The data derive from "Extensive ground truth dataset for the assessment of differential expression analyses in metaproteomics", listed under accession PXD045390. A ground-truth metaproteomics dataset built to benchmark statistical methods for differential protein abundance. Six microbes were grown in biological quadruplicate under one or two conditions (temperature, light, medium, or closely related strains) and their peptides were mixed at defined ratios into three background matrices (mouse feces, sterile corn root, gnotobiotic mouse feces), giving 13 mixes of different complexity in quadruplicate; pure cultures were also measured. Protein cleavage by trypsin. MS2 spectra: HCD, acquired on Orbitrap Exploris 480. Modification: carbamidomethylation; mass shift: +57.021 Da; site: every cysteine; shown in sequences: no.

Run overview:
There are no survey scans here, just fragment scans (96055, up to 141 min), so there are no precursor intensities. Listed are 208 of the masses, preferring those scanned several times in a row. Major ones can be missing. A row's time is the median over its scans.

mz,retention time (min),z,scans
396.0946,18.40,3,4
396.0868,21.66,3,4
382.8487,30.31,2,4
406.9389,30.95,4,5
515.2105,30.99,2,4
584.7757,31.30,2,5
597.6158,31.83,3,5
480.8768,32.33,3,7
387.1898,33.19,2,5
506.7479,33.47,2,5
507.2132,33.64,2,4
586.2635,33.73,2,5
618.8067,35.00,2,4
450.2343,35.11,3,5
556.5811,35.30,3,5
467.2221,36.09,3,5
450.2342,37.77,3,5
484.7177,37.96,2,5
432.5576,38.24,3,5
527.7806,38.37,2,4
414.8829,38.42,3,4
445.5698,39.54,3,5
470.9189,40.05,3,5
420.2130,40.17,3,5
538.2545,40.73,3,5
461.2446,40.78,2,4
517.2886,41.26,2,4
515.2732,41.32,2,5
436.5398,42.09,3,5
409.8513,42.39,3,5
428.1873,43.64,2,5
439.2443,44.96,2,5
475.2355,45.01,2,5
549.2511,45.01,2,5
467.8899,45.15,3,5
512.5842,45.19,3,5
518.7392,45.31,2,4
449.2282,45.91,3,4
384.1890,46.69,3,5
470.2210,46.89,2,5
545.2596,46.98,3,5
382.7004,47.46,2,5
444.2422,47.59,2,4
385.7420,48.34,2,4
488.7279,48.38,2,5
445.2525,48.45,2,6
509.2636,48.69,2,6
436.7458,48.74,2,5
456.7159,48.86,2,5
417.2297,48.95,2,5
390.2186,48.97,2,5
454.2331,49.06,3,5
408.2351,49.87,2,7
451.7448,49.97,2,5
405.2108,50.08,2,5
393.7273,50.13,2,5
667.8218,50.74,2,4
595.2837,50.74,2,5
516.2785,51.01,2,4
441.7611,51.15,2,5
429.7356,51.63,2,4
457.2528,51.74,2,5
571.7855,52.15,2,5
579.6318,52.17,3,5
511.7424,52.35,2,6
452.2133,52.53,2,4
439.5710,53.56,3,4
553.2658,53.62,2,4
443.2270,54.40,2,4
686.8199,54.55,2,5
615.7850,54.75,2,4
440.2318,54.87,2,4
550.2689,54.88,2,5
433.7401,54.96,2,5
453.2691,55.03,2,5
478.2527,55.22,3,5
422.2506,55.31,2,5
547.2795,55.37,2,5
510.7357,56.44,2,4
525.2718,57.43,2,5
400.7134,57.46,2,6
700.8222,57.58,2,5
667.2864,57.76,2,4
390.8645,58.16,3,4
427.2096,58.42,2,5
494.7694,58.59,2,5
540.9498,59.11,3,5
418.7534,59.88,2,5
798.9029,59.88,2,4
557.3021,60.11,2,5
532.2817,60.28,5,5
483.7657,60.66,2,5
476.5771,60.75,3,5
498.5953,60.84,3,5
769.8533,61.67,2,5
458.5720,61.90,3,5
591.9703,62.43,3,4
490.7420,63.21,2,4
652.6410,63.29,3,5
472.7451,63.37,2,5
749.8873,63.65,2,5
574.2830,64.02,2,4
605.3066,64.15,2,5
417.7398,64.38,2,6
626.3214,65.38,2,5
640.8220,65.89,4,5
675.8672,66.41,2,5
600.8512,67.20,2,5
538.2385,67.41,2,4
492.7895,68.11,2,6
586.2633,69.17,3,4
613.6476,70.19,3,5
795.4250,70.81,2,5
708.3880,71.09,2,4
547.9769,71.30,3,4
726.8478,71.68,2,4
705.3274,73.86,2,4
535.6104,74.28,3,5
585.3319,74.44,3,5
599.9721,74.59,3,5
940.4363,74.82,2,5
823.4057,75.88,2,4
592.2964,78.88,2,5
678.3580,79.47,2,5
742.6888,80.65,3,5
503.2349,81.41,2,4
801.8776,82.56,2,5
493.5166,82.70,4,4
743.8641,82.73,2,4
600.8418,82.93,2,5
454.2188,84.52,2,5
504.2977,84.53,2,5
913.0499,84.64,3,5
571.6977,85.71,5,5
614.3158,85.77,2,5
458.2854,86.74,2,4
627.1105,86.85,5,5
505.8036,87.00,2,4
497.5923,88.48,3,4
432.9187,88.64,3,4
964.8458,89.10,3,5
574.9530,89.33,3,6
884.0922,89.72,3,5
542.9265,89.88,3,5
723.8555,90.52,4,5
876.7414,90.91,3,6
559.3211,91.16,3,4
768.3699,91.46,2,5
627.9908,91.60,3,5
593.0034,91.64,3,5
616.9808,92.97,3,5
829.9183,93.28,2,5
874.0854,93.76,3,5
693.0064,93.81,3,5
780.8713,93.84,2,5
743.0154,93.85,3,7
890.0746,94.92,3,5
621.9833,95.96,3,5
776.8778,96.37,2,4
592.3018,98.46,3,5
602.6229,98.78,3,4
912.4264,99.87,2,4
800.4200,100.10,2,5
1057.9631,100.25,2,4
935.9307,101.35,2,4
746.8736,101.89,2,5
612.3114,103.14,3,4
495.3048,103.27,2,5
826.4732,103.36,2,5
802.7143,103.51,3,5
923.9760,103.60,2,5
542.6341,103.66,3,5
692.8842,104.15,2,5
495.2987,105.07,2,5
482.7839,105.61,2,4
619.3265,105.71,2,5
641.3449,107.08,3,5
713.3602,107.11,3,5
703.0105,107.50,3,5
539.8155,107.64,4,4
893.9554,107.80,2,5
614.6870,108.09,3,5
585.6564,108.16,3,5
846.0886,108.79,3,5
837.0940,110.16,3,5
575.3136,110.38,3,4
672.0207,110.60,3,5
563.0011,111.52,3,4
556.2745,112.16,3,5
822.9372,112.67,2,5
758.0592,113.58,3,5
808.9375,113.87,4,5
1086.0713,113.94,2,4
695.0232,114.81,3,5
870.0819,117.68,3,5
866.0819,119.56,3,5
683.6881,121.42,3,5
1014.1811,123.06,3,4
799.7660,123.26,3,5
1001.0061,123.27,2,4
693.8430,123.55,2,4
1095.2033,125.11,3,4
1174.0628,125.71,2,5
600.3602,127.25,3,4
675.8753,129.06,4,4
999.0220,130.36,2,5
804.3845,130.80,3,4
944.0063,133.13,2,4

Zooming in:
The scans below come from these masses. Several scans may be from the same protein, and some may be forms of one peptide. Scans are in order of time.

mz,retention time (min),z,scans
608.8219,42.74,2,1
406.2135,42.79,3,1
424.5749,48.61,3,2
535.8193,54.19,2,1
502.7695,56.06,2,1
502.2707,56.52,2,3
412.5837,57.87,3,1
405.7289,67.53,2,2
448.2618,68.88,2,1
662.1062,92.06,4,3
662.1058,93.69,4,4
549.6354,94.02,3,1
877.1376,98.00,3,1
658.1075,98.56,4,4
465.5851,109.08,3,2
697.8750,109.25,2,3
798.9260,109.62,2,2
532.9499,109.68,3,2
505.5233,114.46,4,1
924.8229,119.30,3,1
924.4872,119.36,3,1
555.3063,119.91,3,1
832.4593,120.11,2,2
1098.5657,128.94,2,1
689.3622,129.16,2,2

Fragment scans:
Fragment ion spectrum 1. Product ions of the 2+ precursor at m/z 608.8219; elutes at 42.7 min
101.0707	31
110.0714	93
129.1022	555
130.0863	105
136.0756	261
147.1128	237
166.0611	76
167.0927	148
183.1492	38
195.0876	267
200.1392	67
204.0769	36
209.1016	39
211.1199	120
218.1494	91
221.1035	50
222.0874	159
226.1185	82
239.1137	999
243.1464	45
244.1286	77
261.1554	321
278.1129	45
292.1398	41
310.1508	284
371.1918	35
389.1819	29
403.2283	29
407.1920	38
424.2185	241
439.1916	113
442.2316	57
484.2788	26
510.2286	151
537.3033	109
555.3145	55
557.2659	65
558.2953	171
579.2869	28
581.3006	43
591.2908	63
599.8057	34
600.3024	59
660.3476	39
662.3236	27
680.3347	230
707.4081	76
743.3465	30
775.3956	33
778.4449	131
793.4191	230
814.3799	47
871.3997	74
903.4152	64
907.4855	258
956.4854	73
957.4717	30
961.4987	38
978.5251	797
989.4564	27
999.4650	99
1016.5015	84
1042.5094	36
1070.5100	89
Best match: THAEAVALYNK (confidence 0.99)
Peaks accounted for:
H immonium: 110.0714
y1-H2O: 129.1022
y1-NH3: 130.0863
Y immonium: 136.0756
y1: 147.1128
HA internal: 209.1016
a2: 211.1199
b2-H2O: 221.1035
b2: 239.1137
y2-H2O: 243.1464
y2-NH3: 244.1286
y2: 261.1554
YN internal: 278.1129
b3-H2O: 292.1398
b3: 310.1508
AEAV internal: 371.1918
y3-NH3: 407.1920
y3: 424.2185
b4: 439.1916
b5: 510.2286
y4: 537.3033
y10^2: 558.2953
b6-H2O: 591.2908
p-NH3^2: 600.3024
b7-H2O: 662.3236
b7: 680.3347
y6: 707.4081
y7: 778.4449
b8: 793.4191
y8: 907.4855
b9: 956.4854
y9-NH3: 961.4987
y9: 978.5251

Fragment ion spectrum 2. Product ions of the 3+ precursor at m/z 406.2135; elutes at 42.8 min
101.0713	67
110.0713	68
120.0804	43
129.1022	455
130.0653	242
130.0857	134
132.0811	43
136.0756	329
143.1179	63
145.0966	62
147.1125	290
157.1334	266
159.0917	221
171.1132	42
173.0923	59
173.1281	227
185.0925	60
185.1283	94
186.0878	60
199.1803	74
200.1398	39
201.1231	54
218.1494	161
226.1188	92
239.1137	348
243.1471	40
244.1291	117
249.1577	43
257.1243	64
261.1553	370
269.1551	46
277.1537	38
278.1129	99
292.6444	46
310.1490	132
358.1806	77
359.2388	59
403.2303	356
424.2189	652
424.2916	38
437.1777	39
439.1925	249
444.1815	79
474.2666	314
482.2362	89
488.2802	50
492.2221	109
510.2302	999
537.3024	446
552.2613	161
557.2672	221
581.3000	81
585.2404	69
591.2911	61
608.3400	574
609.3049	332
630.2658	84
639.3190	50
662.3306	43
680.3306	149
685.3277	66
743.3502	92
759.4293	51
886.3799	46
The same neutral mass as scan 1, at another charge and at about the same time. Shared peaks include that scan's b3, b4, b5, b7, y1, y2, y3 and y4.
Best match: THAEAVALYNK (confidence 0.99)
Peaks accounted for:
H immonium: 110.0713
y1-H2O: 129.1022
y1-NH3: 130.0857
Y immonium: 136.0756
y1: 147.1125
AL-CO internal: 157.1334
AL internal: 185.1283
b2: 239.1137
y2-H2O: 243.1471
y2-NH3: 244.1291
LY-CO internal: 249.1577
y2: 261.1553
y4^2: 269.1551
LY internal: 277.1537
YN internal: 278.1129
b3: 310.1490
y3: 424.2189
b4: 439.1925
a5: 482.2362
b5-H2O: 492.2221
b5: 510.2302
y4: 537.3024
b6-H2O: 591.2911
y5: 608.3400
b7-H2O: 662.3306
b7: 680.3306
Likely also present: IGRDDWAGQAK (3+), giving b2 171.1132, y2 218.1494, y4 403.2303, y5 474.2666, b5 557.2672, b6 743.3502

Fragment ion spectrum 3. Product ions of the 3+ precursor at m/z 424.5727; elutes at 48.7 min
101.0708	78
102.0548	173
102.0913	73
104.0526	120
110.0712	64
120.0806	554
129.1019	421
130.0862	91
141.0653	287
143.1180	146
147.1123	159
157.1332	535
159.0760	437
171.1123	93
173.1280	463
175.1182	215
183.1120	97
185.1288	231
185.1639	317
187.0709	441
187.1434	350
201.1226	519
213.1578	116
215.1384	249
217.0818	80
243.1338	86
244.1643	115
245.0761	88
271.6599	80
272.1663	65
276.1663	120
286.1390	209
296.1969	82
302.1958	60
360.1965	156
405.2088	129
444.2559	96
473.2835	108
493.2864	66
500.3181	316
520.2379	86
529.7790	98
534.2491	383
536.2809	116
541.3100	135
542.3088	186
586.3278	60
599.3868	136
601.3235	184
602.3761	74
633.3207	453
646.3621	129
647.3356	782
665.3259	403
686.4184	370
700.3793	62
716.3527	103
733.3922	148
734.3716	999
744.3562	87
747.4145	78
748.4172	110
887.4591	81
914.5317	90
Best match: unidentified

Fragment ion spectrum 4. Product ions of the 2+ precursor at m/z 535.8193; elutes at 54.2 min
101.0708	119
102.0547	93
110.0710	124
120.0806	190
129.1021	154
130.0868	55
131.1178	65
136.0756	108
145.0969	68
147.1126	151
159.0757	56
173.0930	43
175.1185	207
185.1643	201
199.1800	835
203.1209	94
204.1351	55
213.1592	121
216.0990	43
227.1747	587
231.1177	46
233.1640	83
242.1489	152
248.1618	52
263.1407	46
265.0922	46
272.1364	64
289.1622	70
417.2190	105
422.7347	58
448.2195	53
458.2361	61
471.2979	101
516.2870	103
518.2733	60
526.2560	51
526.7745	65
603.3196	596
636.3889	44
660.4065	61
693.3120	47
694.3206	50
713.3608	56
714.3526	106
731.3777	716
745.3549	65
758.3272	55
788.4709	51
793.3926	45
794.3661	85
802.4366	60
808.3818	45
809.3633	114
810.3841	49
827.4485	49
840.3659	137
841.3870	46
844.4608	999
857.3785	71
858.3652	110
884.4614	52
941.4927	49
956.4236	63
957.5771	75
Best match: IIIQSVQNR (confidence 0.99)
Peaks accounted for:
Q immonium: 101.0708
y1: 175.1185
a2: 199.1800
QS internal: 216.0990
b2: 227.1747
IQ internal: 242.1489
y2-NH3: 272.1364
y2: 289.1622
y3: 417.2190
y7^2: 422.7347
y4: 516.2870
y5: 603.3196
y6-H2O: 713.3608
y6-NH3: 714.3526
y6: 731.3777
y7: 844.4608

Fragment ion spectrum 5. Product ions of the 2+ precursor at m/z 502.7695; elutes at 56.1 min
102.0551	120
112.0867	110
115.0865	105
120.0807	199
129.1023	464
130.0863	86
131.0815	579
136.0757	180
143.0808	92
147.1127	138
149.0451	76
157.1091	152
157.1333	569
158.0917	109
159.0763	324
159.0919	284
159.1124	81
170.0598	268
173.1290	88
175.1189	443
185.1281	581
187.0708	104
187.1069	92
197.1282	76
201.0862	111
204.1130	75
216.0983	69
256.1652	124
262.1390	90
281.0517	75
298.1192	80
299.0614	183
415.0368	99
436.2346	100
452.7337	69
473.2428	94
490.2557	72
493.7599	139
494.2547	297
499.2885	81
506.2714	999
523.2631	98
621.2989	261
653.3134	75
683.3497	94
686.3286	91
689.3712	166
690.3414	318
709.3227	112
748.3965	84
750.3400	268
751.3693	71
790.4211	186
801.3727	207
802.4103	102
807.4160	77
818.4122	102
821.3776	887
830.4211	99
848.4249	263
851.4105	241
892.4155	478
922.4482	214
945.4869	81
Best match: RINDIAM(ox)R (confidence 0.30) / VPNGFISGGR isolated at M+1 (confidence 0.25)
Different peptides fit this precursor.
Peaks accounted for, assuming the first:
R-NH3 immonium: 112.0867
y1-H2O: 157.1091
y1-NH3: 158.0917
y1: 175.1189
p-H2O^2: 493.7599
p-NH3^2: 494.2547
y4: 506.2714
y5: 621.2989
b7: 830.4211
y7: 848.4249

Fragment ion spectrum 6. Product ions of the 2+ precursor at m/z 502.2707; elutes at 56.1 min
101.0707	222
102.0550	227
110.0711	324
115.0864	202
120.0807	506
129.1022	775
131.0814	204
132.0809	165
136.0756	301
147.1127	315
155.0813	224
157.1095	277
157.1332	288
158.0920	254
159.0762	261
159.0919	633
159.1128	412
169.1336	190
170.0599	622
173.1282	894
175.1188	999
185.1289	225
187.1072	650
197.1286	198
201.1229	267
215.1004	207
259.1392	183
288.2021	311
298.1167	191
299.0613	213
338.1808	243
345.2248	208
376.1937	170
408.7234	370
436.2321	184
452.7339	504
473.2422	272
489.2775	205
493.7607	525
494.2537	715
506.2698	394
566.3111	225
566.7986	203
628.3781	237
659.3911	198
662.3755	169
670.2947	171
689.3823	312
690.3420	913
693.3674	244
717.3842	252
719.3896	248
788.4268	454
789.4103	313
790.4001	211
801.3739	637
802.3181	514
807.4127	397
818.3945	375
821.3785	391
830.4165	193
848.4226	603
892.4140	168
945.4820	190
Best match: VPNGFISGGR (confidence 0.99)
Peaks accounted for:
F immonium: 120.0807
y1-H2O: 157.1095
y1-NH3: 158.0920
a2: 169.1336
y1: 175.1188
b2: 197.1286
y7-H2O^2: 338.1808
y4: 376.1937
y9^2: 452.7339
y5: 489.2775
p-NH3^2: 493.7607
y7: 693.3674
y8: 807.4127

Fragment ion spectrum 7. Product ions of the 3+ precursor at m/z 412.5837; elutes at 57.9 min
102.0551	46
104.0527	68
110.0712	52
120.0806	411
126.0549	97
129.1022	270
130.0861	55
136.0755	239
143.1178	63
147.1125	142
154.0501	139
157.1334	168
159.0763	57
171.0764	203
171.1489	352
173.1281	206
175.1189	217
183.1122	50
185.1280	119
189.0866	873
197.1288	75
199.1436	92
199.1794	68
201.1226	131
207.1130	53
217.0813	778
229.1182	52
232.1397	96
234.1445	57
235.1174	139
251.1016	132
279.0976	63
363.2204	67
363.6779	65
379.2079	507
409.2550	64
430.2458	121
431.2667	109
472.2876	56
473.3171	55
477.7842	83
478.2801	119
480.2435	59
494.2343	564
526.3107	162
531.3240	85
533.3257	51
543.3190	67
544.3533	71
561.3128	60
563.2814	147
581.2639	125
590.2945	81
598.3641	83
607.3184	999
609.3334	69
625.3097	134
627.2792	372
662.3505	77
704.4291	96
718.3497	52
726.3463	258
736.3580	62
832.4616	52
Best match: IAPHLPYLRR (confidence 0.90)
Peaks accounted for:
H immonium: 110.0712
Y immonium: 136.0755
a2: 157.1334
y1: 175.1189
b2: 185.1280
y6^2: 409.2550
y7^2: 477.7842
y8^2: 526.3107

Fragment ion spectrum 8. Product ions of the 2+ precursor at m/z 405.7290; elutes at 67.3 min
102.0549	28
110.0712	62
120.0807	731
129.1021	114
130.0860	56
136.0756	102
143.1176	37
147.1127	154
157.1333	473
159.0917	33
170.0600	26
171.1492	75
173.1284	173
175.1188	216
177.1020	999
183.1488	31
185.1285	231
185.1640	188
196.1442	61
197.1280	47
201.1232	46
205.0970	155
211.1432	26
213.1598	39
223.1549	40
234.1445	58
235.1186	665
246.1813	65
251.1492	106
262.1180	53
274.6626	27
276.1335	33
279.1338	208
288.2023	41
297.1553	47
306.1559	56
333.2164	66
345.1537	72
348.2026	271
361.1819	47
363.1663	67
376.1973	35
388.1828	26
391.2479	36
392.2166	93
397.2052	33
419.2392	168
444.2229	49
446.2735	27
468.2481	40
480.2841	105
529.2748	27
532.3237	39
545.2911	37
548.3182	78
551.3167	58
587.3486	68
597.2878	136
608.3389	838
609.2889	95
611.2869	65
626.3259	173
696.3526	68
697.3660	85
Best match: IAPHLPY (confidence 0.95)
Peaks accounted for:
H immonium: 110.0712
Y immonium: 136.0756
a2: 157.1333
b2: 185.1285
y2: 279.1338
a4: 391.2479
y3: 392.2166
b4: 419.2392
y4: 529.2748
b5: 532.3237
y5: 626.3259
y6: 697.3660

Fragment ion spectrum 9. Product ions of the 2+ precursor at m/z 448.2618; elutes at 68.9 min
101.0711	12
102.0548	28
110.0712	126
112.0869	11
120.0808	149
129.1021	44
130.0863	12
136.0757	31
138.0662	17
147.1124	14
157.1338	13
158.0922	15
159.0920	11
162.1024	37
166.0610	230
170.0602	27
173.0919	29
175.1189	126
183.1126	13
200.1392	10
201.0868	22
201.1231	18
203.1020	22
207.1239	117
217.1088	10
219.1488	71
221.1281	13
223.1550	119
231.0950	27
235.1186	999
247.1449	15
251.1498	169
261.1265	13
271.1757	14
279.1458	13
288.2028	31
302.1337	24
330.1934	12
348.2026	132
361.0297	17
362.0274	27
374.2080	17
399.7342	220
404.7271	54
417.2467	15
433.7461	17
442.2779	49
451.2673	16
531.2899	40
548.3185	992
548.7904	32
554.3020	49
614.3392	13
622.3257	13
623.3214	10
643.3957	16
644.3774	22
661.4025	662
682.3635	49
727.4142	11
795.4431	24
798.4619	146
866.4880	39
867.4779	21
Best match: PHLPYLR (confidence 0.99)
Peaks accounted for:
H immonium: 110.0712
R-NH3 immonium: 112.0869
Y immonium: 136.0757
y1-NH3: 158.0922
y1: 175.1189
a2: 207.1239
b2-H2O: 217.1088
HL-CO internal: 223.1550
b2: 235.1186
HL internal: 251.1498
y2-NH3: 271.1757
y2: 288.2028
b3-H2O: 330.1934
b3: 348.2026
LPY internal: 374.2080
y6^2: 399.7342
y3: 451.2673
y4-NH3: 531.2899
y4: 548.3185
y5-NH3: 644.3774
y5: 661.4025
y6: 798.4619

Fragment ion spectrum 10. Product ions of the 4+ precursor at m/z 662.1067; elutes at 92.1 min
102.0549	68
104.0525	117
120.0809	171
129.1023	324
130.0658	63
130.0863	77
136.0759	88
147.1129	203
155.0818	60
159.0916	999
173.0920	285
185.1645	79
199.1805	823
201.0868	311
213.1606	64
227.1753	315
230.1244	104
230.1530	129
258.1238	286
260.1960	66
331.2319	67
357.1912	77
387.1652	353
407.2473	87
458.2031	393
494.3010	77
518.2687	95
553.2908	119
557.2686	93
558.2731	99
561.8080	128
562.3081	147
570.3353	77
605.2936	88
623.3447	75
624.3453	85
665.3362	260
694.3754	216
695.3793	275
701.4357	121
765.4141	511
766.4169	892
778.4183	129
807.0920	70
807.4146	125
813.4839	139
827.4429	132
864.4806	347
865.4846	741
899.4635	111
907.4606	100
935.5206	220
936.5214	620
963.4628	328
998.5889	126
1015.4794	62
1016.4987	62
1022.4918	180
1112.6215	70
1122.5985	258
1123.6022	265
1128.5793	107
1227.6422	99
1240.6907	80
Best match: LLTGERPEPTFLVTKPFNPDM(ox)VK (confidence 0.60)
Peaks accounted for:
E immonium: 102.0549
M immonium: 104.0525
F immonium: 120.0809
y1-H2O: 129.1023
y1-NH3: 130.0863
y1: 147.1129
a2: 199.1805
b2: 227.1753
y5: 605.2936
y12-NH3^2: 694.3754
y21^3: 807.0920
y8-CH4SO: 899.4635
y8: 963.4628
Likely also present: AEWAVAAEYAIK (2+), giving b2 201.0868, y2 260.1960, y3 331.2319, b3 387.1652, b4 458.2031, y4 494.3010, b5 557.2686, y5 623.3447, y7 765.4141, y8 864.4806, y9 935.5206

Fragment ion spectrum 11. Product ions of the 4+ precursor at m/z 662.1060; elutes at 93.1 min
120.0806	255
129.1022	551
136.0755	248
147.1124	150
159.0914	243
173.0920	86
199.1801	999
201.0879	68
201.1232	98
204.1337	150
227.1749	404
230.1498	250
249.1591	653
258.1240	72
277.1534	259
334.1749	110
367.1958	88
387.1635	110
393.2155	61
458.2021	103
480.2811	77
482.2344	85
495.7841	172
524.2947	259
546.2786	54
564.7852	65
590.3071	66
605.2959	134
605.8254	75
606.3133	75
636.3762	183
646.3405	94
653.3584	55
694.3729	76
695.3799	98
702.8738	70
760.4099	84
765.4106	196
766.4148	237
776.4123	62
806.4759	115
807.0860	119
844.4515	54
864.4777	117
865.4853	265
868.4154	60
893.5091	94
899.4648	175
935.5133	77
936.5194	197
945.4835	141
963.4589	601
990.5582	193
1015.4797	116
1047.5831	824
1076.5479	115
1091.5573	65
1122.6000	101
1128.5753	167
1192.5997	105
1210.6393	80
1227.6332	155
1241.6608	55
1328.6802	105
Best match: LLTGERPEPTFLVTKPFNPDM(ox)VK (confidence 0.90)
Peaks accounted for:
F immonium: 120.0806
y1-H2O: 129.1022
y1: 147.1124
a2: 199.1801
b2: 227.1749
y3: 393.2155
y8^2: 482.2344
y9^2: 546.2786
y5: 605.2959
y11^2: 646.3405
b6-NH3: 653.3584
y12-NH3^2: 694.3729
y12^2: 702.8738
y13^2: 776.4123
y21^3: 807.0860
y8-CH4SO: 899.4648
y8: 963.4589
y9: 1091.5573
y10: 1192.5997
b11: 1241.6608
Likely also present: AEWAVAAEYAIK (2+), giving b2 201.0879, b3 387.1635, b4 458.2021, y7 765.4106, y8 864.4777, y9 935.5133

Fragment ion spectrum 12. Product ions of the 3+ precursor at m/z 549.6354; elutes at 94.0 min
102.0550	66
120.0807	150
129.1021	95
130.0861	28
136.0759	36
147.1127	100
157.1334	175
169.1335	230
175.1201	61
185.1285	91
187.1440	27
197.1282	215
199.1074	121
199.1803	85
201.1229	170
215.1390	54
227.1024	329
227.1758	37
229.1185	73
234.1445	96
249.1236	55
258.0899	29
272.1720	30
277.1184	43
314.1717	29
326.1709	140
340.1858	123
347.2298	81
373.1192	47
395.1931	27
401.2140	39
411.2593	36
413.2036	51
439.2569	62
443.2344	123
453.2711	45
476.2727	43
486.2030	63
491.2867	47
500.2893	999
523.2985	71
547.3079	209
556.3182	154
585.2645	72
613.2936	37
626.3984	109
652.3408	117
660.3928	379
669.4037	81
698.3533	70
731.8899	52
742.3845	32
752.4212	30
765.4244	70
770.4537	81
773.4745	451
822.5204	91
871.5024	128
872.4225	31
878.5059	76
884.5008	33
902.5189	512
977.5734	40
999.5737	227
Best match: LAPCDLVLIEGYKR (confidence 0.90)
Peaks accounted for:
E immonium: 102.0550
Y immonium: 136.0759
a2: 157.1334
y1: 175.1201
b2: 185.1285
y4: 523.2985
y5: 652.3408
y12^2: 731.8899
y6: 765.4244
y7: 878.5059
y8: 977.5734
Likely also present: VPEIIAELSK (2+), giving y1 147.1127, b2 197.1282, y2 234.1445, b3 326.1709, y3 347.2298, b4 439.2569, y4 476.2727, y5 547.3079, y6 660.3928, b7 752.4212, y7 773.4745, y8 902.5189, y9 999.5737

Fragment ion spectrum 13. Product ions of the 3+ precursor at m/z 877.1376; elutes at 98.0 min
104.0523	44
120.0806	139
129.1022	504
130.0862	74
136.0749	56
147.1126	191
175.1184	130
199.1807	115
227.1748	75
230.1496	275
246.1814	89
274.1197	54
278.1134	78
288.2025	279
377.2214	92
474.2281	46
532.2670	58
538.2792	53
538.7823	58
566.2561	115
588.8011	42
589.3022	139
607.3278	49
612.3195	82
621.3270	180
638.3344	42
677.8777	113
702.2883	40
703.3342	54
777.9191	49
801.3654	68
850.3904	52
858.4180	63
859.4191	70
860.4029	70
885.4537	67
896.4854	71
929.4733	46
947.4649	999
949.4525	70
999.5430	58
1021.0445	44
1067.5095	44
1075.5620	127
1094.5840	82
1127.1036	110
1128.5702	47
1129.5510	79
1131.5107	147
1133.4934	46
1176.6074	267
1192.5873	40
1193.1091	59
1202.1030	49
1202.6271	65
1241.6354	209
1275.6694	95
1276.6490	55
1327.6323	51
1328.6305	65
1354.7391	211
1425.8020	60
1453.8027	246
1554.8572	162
Against scan 11, the neutral mass is about 16.00 Da lighter. Recurring here: that scan's b2, b11 and y1. Moved by the same mass, divided by the ion's charge: that scan's y3 to 377.2214, y5 to 589.3022, y8 to 947.4649, y8^2 to 474.2281, y9 to 1075.5620.
Best match: LLTGERPEPTFLVTKPFNPDMVK (confidence 0.99)
Peaks accounted for:
M immonium: 104.0523
F immonium: 120.0806
y1-H2O: 129.1022
y1-NH3: 130.0862
y1: 147.1126
a2: 199.1807
b2: 227.1748
TK internal: 230.1496
y2: 246.1814
y3: 377.2214
y8^2: 474.2281
y9^2: 538.2792
b10-H2O^2: 538.7823
y10^2: 588.8011
y5: 589.3022
b11-H2O^2: 612.3195
b11^2: 621.3270
y11^2: 638.3344
b12^2: 677.8777
PFNPDM internal: 702.2883
y6: 703.3342
b14^2: 777.9191
b8: 896.4854
y8-H2O: 929.4733
y8: 947.4649
b18^2: 1021.0445
y9: 1075.5620
b10: 1094.5840
b20^2: 1127.1036
y10: 1176.6074
y21-H2O^2: 1193.1091
y21^2: 1202.1030
b11: 1241.6354
y11: 1275.6694
b12: 1354.7391
a13: 1425.8020
b13: 1453.8027
b14: 1554.8572

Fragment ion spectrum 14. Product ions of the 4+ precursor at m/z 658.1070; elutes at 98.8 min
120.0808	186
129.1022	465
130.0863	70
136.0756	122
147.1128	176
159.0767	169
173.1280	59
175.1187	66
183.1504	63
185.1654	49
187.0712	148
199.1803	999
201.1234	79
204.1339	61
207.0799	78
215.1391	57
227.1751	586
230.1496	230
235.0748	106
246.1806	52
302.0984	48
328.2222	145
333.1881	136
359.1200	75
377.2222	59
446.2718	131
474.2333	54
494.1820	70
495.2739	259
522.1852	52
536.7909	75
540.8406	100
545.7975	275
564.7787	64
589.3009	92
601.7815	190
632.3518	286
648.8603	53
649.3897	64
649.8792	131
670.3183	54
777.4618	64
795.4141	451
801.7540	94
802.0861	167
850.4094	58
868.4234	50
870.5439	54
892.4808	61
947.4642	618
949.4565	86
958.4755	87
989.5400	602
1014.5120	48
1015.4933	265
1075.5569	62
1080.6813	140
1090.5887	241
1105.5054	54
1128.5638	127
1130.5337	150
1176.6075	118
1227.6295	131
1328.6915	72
The same neutral mass as scan 13, at another charge. Shared peaks include scan 13's y1, y2, y3, y5, y8, y8^2, y9 and y10.
Best match: LLTGERPEPTFLVTKPFNPDMVK (confidence 0.90)
Peaks accounted for:
F immonium: 120.0808
y1-H2O: 129.1022
y1-NH3: 130.0863
y1: 147.1128
a2: 199.1803
b2: 227.1751
y2: 246.1806
b3: 328.2222
y3: 377.2222
y8^2: 474.2333
y5: 589.3009
b21^3: 795.4141
y21^3: 801.7540
y21^3 13C: 802.0861
y7: 850.4094
y8: 947.4642
y9: 1075.5569
y10: 1176.6075
Likely also present: DADGYYWITGR (2+), giving y1 175.1187, b2 187.0712, b3 302.0984, y3 333.1881, b4 359.1200, y4 446.2718, b5 522.1852, y5 632.3518, y7 958.4755, y8 1015.4933

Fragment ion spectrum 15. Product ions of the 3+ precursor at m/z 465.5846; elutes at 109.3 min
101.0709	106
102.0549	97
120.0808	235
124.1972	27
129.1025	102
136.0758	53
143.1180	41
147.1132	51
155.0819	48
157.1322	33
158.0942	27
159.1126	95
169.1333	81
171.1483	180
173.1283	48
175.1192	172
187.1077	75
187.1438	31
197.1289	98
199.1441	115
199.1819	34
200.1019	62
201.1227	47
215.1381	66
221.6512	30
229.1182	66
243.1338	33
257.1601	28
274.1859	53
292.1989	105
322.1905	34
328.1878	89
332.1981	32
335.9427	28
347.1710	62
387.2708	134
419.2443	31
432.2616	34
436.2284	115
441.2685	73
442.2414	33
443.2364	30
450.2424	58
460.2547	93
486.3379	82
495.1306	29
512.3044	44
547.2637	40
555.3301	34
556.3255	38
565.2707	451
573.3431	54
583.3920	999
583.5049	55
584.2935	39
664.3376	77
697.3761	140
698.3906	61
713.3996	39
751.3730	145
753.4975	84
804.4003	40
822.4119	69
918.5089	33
Best match: QAFLLASVENFR (confidence 0.99)
Peaks accounted for:
a1: 101.0709
E immonium: 102.0549
F immonium: 120.0808
y1-NH3: 158.0942
y1: 175.1192
b2: 200.1019
y2: 322.1905
AFL internal: 332.1981
b3: 347.1710
a4: 432.2616
y3: 436.2284
b4-H2O: 442.2414
b4-NH3: 443.2364
b4: 460.2547
y4-H2O: 547.2637
b5-H2O: 555.3301
y4: 565.2707
b5: 573.3431
y5: 664.3376
b7-H2O: 713.3996
y6: 751.3730
y7-H2O: 804.4003
y7: 822.4119
Likely also present: VVEIAQGLPVLVR (3+), giving b2 199.1441, y2 274.1859, b3 328.1878, y3 387.2708, b4 441.2685, y4 486.3379, b5 512.3044, y5 583.3920, y7 753.4975

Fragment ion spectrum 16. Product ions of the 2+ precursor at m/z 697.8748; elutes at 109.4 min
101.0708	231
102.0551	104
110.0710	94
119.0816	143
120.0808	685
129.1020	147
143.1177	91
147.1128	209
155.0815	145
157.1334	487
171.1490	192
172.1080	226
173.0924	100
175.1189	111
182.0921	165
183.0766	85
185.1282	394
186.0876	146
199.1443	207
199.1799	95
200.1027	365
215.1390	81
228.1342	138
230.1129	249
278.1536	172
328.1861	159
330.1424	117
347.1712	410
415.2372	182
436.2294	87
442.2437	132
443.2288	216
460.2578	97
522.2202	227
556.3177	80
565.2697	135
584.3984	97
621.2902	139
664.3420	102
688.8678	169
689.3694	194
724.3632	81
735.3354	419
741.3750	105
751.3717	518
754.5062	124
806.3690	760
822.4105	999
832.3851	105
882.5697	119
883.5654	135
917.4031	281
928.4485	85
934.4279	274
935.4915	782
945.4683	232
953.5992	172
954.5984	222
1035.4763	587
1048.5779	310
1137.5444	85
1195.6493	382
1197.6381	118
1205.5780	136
The same neutral mass as scan 15, in a different charge state and at about the same time. Recurring here: scan 15's b3, b4, y1, y3, y4, y5, y6 and y7.
Best match: QAFLLASVENFR (confidence 0.99)
Peaks accounted for:
a1: 101.0708
E immonium: 102.0551
F immonium: 120.0808
LA-CO internal: 157.1334
a2: 172.1080
y1: 175.1189
b2-H2O: 182.0921
b2-NH3: 183.0766
LA internal: 185.1282
b2: 200.1027
b3-NH3: 330.1424
b3: 347.1712
y3: 436.2294
b4-H2O: 442.2437
b4-NH3: 443.2288
b4: 460.2578
b5-NH3: 556.3177
y4: 565.2697
y5: 664.3420
p-H2O^2: 688.8678
p-H2O^2 13C: 689.3694
y6: 751.3717
y7: 822.4105
y8: 935.4915
y9: 1048.5779
y10: 1195.6493

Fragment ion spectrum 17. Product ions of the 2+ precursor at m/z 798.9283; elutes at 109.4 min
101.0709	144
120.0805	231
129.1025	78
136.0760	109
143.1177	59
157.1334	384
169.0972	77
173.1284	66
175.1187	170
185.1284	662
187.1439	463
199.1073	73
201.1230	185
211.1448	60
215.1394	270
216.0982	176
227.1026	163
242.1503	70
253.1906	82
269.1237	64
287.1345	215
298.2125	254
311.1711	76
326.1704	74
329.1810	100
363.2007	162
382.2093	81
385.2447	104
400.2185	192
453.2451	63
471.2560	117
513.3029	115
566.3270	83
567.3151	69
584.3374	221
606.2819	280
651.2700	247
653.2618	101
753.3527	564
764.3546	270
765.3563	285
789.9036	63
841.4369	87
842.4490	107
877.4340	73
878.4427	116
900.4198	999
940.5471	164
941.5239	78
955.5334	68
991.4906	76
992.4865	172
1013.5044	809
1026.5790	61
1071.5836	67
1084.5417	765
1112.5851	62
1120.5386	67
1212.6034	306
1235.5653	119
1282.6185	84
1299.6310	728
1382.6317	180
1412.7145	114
Best match: ALISQALFFNESTR (confidence 0.90)
Peaks accounted for:
Q immonium: 101.0709
F immonium: 120.0805
a2: 157.1334
IS-CO internal: 173.1284
y1: 175.1187
b2: 185.1284
IS internal: 201.1230
SQ internal: 216.0982
SQA-H2O internal: 269.1237
SQA internal: 287.1345
b3: 298.2125
ISQ-H2O internal: 311.1711
ISQ internal: 329.1810
y3: 363.2007
b4: 385.2447
ISQA internal: 400.2185
b5: 513.3029
b6-H2O: 566.3270
b6-NH3: 567.3151
b6: 584.3374
y5: 606.2819
y6: 753.3527
y7: 900.4198
y8: 1013.5044
y9: 1084.5417
y10: 1212.6034
y11: 1299.6310
y12: 1412.7145

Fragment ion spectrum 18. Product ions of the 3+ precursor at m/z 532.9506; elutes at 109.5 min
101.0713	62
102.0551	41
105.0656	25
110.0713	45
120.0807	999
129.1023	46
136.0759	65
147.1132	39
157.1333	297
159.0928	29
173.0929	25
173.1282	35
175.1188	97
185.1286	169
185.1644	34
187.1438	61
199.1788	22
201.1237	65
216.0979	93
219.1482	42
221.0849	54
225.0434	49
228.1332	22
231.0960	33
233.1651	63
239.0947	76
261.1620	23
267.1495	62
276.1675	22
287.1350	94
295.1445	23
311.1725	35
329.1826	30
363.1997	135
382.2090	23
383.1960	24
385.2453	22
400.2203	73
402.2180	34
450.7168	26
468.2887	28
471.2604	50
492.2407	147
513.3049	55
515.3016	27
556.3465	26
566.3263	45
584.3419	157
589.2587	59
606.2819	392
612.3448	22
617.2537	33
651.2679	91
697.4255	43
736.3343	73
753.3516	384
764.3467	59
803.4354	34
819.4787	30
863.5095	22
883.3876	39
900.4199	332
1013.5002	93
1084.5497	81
The same neutral mass as scan 17, in a different charge state and at about the same time. Shared peaks include scan 17's b6, y1, y3, y5, y6, y7, y8 and y9.
Best match: ALISQALFFNESTR (confidence 0.99)
Peaks accounted for:
Q immonium: 101.0713
E immonium: 102.0551
F immonium: 120.0807
a2: 157.1333
IS-CO internal: 173.1282
y1: 175.1188
b2: 185.1286
IS internal: 201.1237
SQ internal: 216.0979
LF-CO internal: 233.1651
LF internal: 261.1620
FF-CO internal: 267.1495
y2: 276.1675
SQA internal: 287.1350
FF internal: 295.1445
ISQ-H2O internal: 311.1725
ISQ internal: 329.1826
y3: 363.1997
b4: 385.2453
ISQA internal: 400.2203
y7^2: 450.7168
y4: 492.2407
b5: 513.3049
a6: 556.3465
b6-H2O: 566.3263
b6: 584.3419
y5-NH3: 589.2587
y5: 606.2819
b7: 697.4255
y6-NH3: 736.3343
y6: 753.3516
y7-NH3: 883.3876
y7: 900.4199
y8: 1013.5002
y9: 1084.5497

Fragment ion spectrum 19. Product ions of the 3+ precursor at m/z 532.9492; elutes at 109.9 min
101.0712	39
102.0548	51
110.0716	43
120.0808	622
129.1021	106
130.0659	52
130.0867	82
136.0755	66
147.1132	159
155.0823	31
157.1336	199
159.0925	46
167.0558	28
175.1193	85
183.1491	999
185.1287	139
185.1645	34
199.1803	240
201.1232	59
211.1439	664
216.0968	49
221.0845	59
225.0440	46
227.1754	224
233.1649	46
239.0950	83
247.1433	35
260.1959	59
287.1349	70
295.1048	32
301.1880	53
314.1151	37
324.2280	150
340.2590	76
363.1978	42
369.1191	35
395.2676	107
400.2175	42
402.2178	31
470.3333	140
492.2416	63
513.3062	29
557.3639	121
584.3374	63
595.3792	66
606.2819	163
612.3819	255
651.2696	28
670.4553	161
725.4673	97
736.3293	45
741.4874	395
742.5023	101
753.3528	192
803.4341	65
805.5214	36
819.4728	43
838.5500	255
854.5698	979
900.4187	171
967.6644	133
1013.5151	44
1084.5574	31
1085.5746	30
Same precursor as scan 18 and at about the same time. Shared peaks include that scan's y1, y3, y4, y5, y6, y7, y8 and y9.
Best match: ALISQALFFNESTR (confidence 0.99)
Peaks accounted for:
Q immonium: 101.0712
E immonium: 102.0548
F immonium: 120.0808
a2: 157.1336
y1: 175.1193
b2: 185.1287
SQA internal: 287.1349
y3: 363.1978
ISQA internal: 400.2175
y4: 492.2416
b5: 513.3062
b6: 584.3374
y5: 606.2819
y6-NH3: 736.3293
y6: 753.3528
y7: 900.4187
y8: 1013.5151
y9: 1084.5574

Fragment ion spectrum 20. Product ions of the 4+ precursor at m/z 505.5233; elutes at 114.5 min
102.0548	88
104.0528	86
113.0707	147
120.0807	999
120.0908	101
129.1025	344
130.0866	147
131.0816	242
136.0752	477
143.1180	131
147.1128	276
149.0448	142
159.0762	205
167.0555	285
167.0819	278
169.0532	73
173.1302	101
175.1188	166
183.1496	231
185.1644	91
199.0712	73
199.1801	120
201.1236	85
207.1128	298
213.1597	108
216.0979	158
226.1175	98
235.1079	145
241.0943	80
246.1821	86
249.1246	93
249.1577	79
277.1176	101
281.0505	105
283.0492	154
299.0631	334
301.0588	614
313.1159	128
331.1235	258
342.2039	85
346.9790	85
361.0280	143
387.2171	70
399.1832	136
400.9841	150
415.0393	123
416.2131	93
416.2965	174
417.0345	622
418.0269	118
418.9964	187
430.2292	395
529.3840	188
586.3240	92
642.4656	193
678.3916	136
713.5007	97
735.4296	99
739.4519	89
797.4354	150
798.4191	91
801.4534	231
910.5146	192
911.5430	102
Best match: none found

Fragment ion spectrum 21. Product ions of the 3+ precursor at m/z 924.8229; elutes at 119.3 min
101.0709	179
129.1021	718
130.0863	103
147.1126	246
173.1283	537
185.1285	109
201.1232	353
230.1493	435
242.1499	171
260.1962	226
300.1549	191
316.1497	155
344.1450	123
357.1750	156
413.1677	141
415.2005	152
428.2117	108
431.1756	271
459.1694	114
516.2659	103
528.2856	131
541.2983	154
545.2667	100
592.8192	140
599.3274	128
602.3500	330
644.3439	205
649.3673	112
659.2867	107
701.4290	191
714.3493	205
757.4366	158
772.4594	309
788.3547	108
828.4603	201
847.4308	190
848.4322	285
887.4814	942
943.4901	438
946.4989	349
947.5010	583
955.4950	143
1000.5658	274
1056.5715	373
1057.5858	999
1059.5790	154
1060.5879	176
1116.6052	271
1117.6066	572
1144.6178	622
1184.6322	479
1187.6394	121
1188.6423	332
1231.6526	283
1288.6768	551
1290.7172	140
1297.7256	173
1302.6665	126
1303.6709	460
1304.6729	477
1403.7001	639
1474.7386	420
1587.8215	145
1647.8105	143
Best match: TKPSMVLADIQLADGSSGIDAVNDILK isolated at M+1 (confidence 0.99)
Peaks accounted for:
Q immonium: 101.0709
y1-H2O: 129.1021
y1-NH3: 130.0863
y1: 147.1126
LA internal: 185.1285
b2: 230.1493
IQ internal: 242.1499
y2: 260.1962
LAD internal: 300.1549
DIQ internal: 357.1750
PSMV internal: 415.2005
ADIQ internal: 428.2117
PSMVL internal: 528.2856
b11^2: 592.8192
y5: 602.3500
b6: 644.3439
b12^2: 649.3673
y7: 772.4594
b8: 828.4603
y8: 887.4814
b9: 943.4901
y9: 1000.5658
b10: 1056.5715
y10: 1057.5858
y11: 1144.6178
b11: 1184.6322
y12: 1231.6526
y13: 1288.6768
b12: 1297.7256
y14: 1403.7001
y15: 1474.7386
y16: 1587.8215

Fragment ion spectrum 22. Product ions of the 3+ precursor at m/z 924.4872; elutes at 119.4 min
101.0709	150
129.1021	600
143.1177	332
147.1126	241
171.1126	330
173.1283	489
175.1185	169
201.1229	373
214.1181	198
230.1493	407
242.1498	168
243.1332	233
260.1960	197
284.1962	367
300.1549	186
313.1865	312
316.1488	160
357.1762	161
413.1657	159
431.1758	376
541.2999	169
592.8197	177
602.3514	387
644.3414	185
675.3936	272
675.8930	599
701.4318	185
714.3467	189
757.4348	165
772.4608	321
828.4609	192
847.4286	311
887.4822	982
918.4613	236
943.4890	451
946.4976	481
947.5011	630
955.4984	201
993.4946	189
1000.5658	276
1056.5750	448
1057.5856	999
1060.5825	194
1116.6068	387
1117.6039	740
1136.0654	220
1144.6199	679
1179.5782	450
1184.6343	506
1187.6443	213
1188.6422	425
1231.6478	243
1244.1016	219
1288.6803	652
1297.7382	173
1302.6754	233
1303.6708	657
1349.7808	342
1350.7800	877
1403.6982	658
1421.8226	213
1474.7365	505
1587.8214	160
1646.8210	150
Best match: TKPSMVLADIQLADGSSGIDAVNDILK (confidence 0.99)
Peaks accounted for:
Q immonium: 101.0709
y1-H2O: 129.1021
GI-CO internal: 143.1177
y1: 147.1126
GI internal: 171.1126
VN internal: 214.1181
b2: 230.1493
IQ internal: 242.1498
y2: 260.1960
VLA internal: 284.1962
LAD internal: 300.1549
KPS internal: 313.1865
DIQ internal: 357.1762
b11^2: 592.8197
y5: 602.3514
b6: 644.3414
b7: 757.4348
y7: 772.4608
b8: 828.4609
y8: 887.4822
b9: 943.4890
y9: 1000.5658
b10: 1056.5750
y10: 1057.5856
y11: 1144.6199
b11: 1184.6343
y12: 1231.6478
y13: 1288.6803
y14: 1403.6982
y15: 1474.7365
y16: 1587.8214
Likely also present: SIDDLDAGIVNTDWALK (2+), giving b2 201.1229, b3 316.1488, b4 431.1758, y7 847.4286, y8 946.4976, y10 1116.6068, y11 1187.6443, y12 1302.6754

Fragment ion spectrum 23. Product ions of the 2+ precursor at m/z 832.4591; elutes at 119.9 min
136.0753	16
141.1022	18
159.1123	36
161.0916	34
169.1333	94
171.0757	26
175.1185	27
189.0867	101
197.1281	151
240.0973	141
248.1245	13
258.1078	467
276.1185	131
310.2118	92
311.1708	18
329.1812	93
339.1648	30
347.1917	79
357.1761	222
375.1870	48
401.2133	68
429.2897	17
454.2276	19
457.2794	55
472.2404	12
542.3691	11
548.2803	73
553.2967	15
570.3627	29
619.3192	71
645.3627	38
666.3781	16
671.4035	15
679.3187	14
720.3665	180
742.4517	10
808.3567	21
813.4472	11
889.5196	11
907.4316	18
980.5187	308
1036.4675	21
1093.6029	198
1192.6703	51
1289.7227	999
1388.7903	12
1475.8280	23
Best match: TSSVPVIFITAFPER (confidence 0.99)
Peaks accounted for:
a2: 161.0916
VP-CO internal: 169.1333
b2-H2O: 171.0757
y1: 175.1185
b2: 189.0867
VP internal: 197.1281
a3: 248.1245
b3-H2O: 258.1078
b3: 276.1185
PVI internal: 310.2118
a4: 347.1917
b4-H2O: 357.1761
b4: 375.1870
y3: 401.2133
b5-H2O: 454.2276
PVIF internal: 457.2794
b5: 472.2404
y4: 548.2803
b6-H2O: 553.2967
PVIFI internal: 570.3627
y5: 619.3192
y11^2: 645.3627
b7-H2O: 666.3781
y6: 720.3665
b8-H2O: 813.4472
y8: 980.5187
y9: 1093.6029
y10: 1192.6703
y11: 1289.7227
y12: 1388.7903
y13: 1475.8280

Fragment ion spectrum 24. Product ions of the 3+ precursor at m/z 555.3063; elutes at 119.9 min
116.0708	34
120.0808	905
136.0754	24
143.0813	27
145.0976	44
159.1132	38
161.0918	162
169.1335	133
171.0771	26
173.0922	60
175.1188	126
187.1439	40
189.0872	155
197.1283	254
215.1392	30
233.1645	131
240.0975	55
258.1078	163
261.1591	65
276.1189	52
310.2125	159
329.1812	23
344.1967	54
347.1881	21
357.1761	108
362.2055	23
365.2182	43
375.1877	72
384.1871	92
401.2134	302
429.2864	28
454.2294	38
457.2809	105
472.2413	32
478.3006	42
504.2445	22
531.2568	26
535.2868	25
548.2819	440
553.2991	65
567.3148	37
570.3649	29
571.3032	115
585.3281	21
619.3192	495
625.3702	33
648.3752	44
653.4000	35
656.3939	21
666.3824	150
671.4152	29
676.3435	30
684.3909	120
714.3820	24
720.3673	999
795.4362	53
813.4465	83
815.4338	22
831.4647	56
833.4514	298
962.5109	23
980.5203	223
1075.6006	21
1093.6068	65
The same neutral mass as scan 23, in a different charge state and at about the same time. The peaks in common include that scan's b5, y1, y3, y4, y5, y6, y8 and y9.
Best match: TSSVPVIFITAFPER (confidence 0.99)
Peaks accounted for:
F immonium: 120.0808
TA-CO internal: 145.0976
a2: 161.0918
VP-CO internal: 169.1335
b2-H2O: 171.0771
TA internal: 173.0922
y1: 175.1188
IT-CO internal: 187.1439
b2: 189.0872
VP internal: 197.1283
IT internal: 215.1392
IF-CO internal: 233.1645
b3-H2O: 258.1078
IF internal: 261.1591
b3: 276.1189
PVI internal: 310.2125
FIT-H2O internal: 344.1967
b4-H2O: 357.1761
FIT internal: 362.2055
b4: 375.1877
y3-NH3: 384.1871
y3: 401.2134
b5-H2O: 454.2294
PVIF internal: 457.2809
b5: 472.2413
y4-NH3: 531.2568
y4: 548.2819
b6-H2O: 553.2991
PVIFI internal: 570.3649
b6: 571.3032
y5: 619.3192
a7: 656.3939
b7-H2O: 666.3824
PVIFIT internal: 671.4152
b7: 684.3909
y6: 720.3673
b8-H2O: 813.4465
y7-H2O: 815.4338
b8: 831.4647
y7: 833.4514
y8-H2O: 962.5109
y8: 980.5203
y9-H2O: 1075.6006
y9: 1093.6068

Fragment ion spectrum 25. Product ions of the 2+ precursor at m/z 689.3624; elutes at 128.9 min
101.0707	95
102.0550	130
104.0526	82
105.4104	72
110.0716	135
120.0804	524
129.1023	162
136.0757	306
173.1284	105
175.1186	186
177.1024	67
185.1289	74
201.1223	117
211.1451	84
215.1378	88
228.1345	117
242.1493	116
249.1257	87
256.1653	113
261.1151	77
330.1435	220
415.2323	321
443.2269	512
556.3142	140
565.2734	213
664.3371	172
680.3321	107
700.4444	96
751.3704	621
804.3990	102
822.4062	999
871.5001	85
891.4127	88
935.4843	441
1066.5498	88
Against scan 15, the neutral mass is about 17.02 Da lighter. Shared peaks include scan 15's y1, y4, y5, y6 and y7. Moved by the same mass: that scan's b3 to 330.1435, b4 to 443.2269, b5 to 556.3142.
Best match: (pyro)-QAFLLASVENFR (confidence 0.99)
Peaks accounted for:
Q immonium: 101.0707
E immonium: 102.0550
F immonium: 120.0804
y1: 175.1186
LA internal: 185.1289
b3: 330.1435
a4: 415.2323
b4: 443.2269
b5: 556.3142
y4: 565.2734
y5: 664.3371
y6: 751.3704
y7-H2O: 804.3990
y7: 822.4062
y8: 935.4843

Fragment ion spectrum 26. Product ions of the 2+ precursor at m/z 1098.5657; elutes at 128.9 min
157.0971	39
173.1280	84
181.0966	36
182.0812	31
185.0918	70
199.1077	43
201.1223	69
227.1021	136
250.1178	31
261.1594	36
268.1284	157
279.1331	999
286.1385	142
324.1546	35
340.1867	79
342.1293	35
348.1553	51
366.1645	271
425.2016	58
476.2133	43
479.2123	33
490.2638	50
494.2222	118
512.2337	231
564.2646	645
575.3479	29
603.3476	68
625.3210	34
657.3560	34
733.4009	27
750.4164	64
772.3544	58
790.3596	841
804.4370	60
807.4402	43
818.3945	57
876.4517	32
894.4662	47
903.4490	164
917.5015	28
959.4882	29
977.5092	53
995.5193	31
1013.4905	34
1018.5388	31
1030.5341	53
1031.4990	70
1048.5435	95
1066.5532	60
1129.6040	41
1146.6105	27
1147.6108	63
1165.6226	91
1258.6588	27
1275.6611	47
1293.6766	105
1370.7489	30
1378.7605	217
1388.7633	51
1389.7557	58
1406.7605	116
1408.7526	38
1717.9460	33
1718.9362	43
Best match: LFTQLFGSTAVQIPEPTSPY (confidence 0.99)
Peaks accounted for:
SP-CO internal: 157.0971
PT-H2O internal: 181.0966
y1: 182.0812
SP internal: 185.0918
PT internal: 199.1077
PE internal: 227.1021
b2: 261.1594
PTS-H2O internal: 268.1284
y2: 279.1331
PTS internal: 286.1385
PEP internal: 324.1546
IPE internal: 340.1867
y3-H2O: 348.1553
y3: 366.1645
PEPT internal: 425.2016
b4: 490.2638
PEPTS internal: 512.2337
y5: 564.2646
b5: 603.3476
b6: 750.4164
y7-H2O: 772.3544
y7: 790.3596
b7: 807.4402
b8-H2O: 876.4517
b8: 894.4662
y8: 903.4490
b9-H2O: 977.5092
b9: 995.5193
y9-H2O: 1013.4905
y9: 1031.4990
b10-H2O: 1048.5435
b10: 1066.5532
b11-H2O: 1147.6108
b11: 1165.6226
b12-H2O: 1275.6611
b12: 1293.6766
a13: 1378.7605
b13-H2O: 1388.7633
b13-H2O 13C: 1389.7557
b13: 1406.7605

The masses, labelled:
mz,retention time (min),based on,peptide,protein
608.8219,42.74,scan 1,THAEAVALYNK,Two-component response regulator transcriptional regulatory protein (Q1MCY6)
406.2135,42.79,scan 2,THAEAVALYNK,Two-component response regulator transcriptional regulatory protein (Q1MCY6)
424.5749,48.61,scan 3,not assigned,-
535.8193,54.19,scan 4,IIIQSVQNR,Uncharacterized protein (Q1MKF6)
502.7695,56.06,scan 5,RINDIAM(ox)R (only a guess),-
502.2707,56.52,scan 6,VPNGFISGGR,Uncharacterized protein (Q1MKF6)
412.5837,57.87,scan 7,IAPHLPYLRR,Two-component response regulator transcriptional regulatory protein (Q1MCY6)
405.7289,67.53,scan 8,IAPHLPY,Two-component response regulator transcriptional regulatory protein (Q1MCY6)
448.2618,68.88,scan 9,PHLPYLR,Two-component response regulator transcriptional regulatory protein (Q1MCY6)
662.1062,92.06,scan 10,LLTGERPEPTFLVTKPFNPDM(ox)VK (uncertain),"Two-component response regulator transcriptional regulatory protein (Q1MCY6), if the peptide is right"
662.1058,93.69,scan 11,LLTGERPEPTFLVTKPFNPDM(ox)VK,Two-component response regulator transcriptional regulatory protein (Q1MCY6)
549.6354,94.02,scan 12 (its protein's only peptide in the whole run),LAPCDLVLIEGYKR,mobB (rests on one peptide)
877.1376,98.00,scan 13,LLTGERPEPTFLVTKPFNPDMVK,Two-component response regulator transcriptional regulatory protein (Q1MCY6)
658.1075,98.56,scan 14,LLTGERPEPTFLVTKPFNPDMVK,Two-component response regulator transcriptional regulatory protein (Q1MCY6)
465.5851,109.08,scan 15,QAFLLASVENFR,Two-component response regulator transcriptional regulatory protein (Q1MCY6)
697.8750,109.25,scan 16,QAFLLASVENFR,Two-component response regulator transcriptional regulatory protein (Q1MCY6)
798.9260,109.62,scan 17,ALISQALFFNESTR,Two-component response regulator transcriptional regulatory protein (Q1MCY6)
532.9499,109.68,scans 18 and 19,ALISQALFFNESTR,Two-component response regulator transcriptional regulatory protein (Q1MCY6)
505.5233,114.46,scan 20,not assigned,-
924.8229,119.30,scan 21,TKPSMVLADIQLADGSSGIDAVNDILK isolated at M+1,Two-component response regulator transcriptional regulatory protein (Q1MCY6)
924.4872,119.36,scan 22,TKPSMVLADIQLADGSSGIDAVNDILK,Two-component response regulator transcriptional regulatory protein (Q1MCY6)
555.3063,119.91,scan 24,TSSVPVIFITAFPER,Two-component response regulator transcriptional regulatory protein (Q1MCY6)
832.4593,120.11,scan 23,TSSVPVIFITAFPER,Two-component response regulator transcriptional regulatory protein (Q1MCY6)
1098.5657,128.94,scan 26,LFTQLFGSTAVQIPEPTSPY,Two-component response regulator transcriptional regulatory protein (Q1MCY6)
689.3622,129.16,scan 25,(pyro)-QAFLLASVENFR,Two-component response regulator transcriptional regulatory protein (Q1MCY6)

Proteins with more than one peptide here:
- Scans 1, 2, 7, 8, 9, 11, 13, 14, 15, 16, 17, 18, 19, 21, 22, 23, 24, 25 and 26: 10 peptides of Two-component response regulator transcriptional regulatory protein (RL3705, Q1MCY6, Rhizobium johnstonii). These scans cover residues 7-16, 59-78, 97-108 and 172-261 of its 264 residues. Scan 10 may belong here too.
- Scans 4 and 6: 2 peptides of Uncharacterized protein (RL1052, Q1MKF6, Rhizobium johnstonii). These scans cover residues 99-108 and 261-269 of its 337 residues.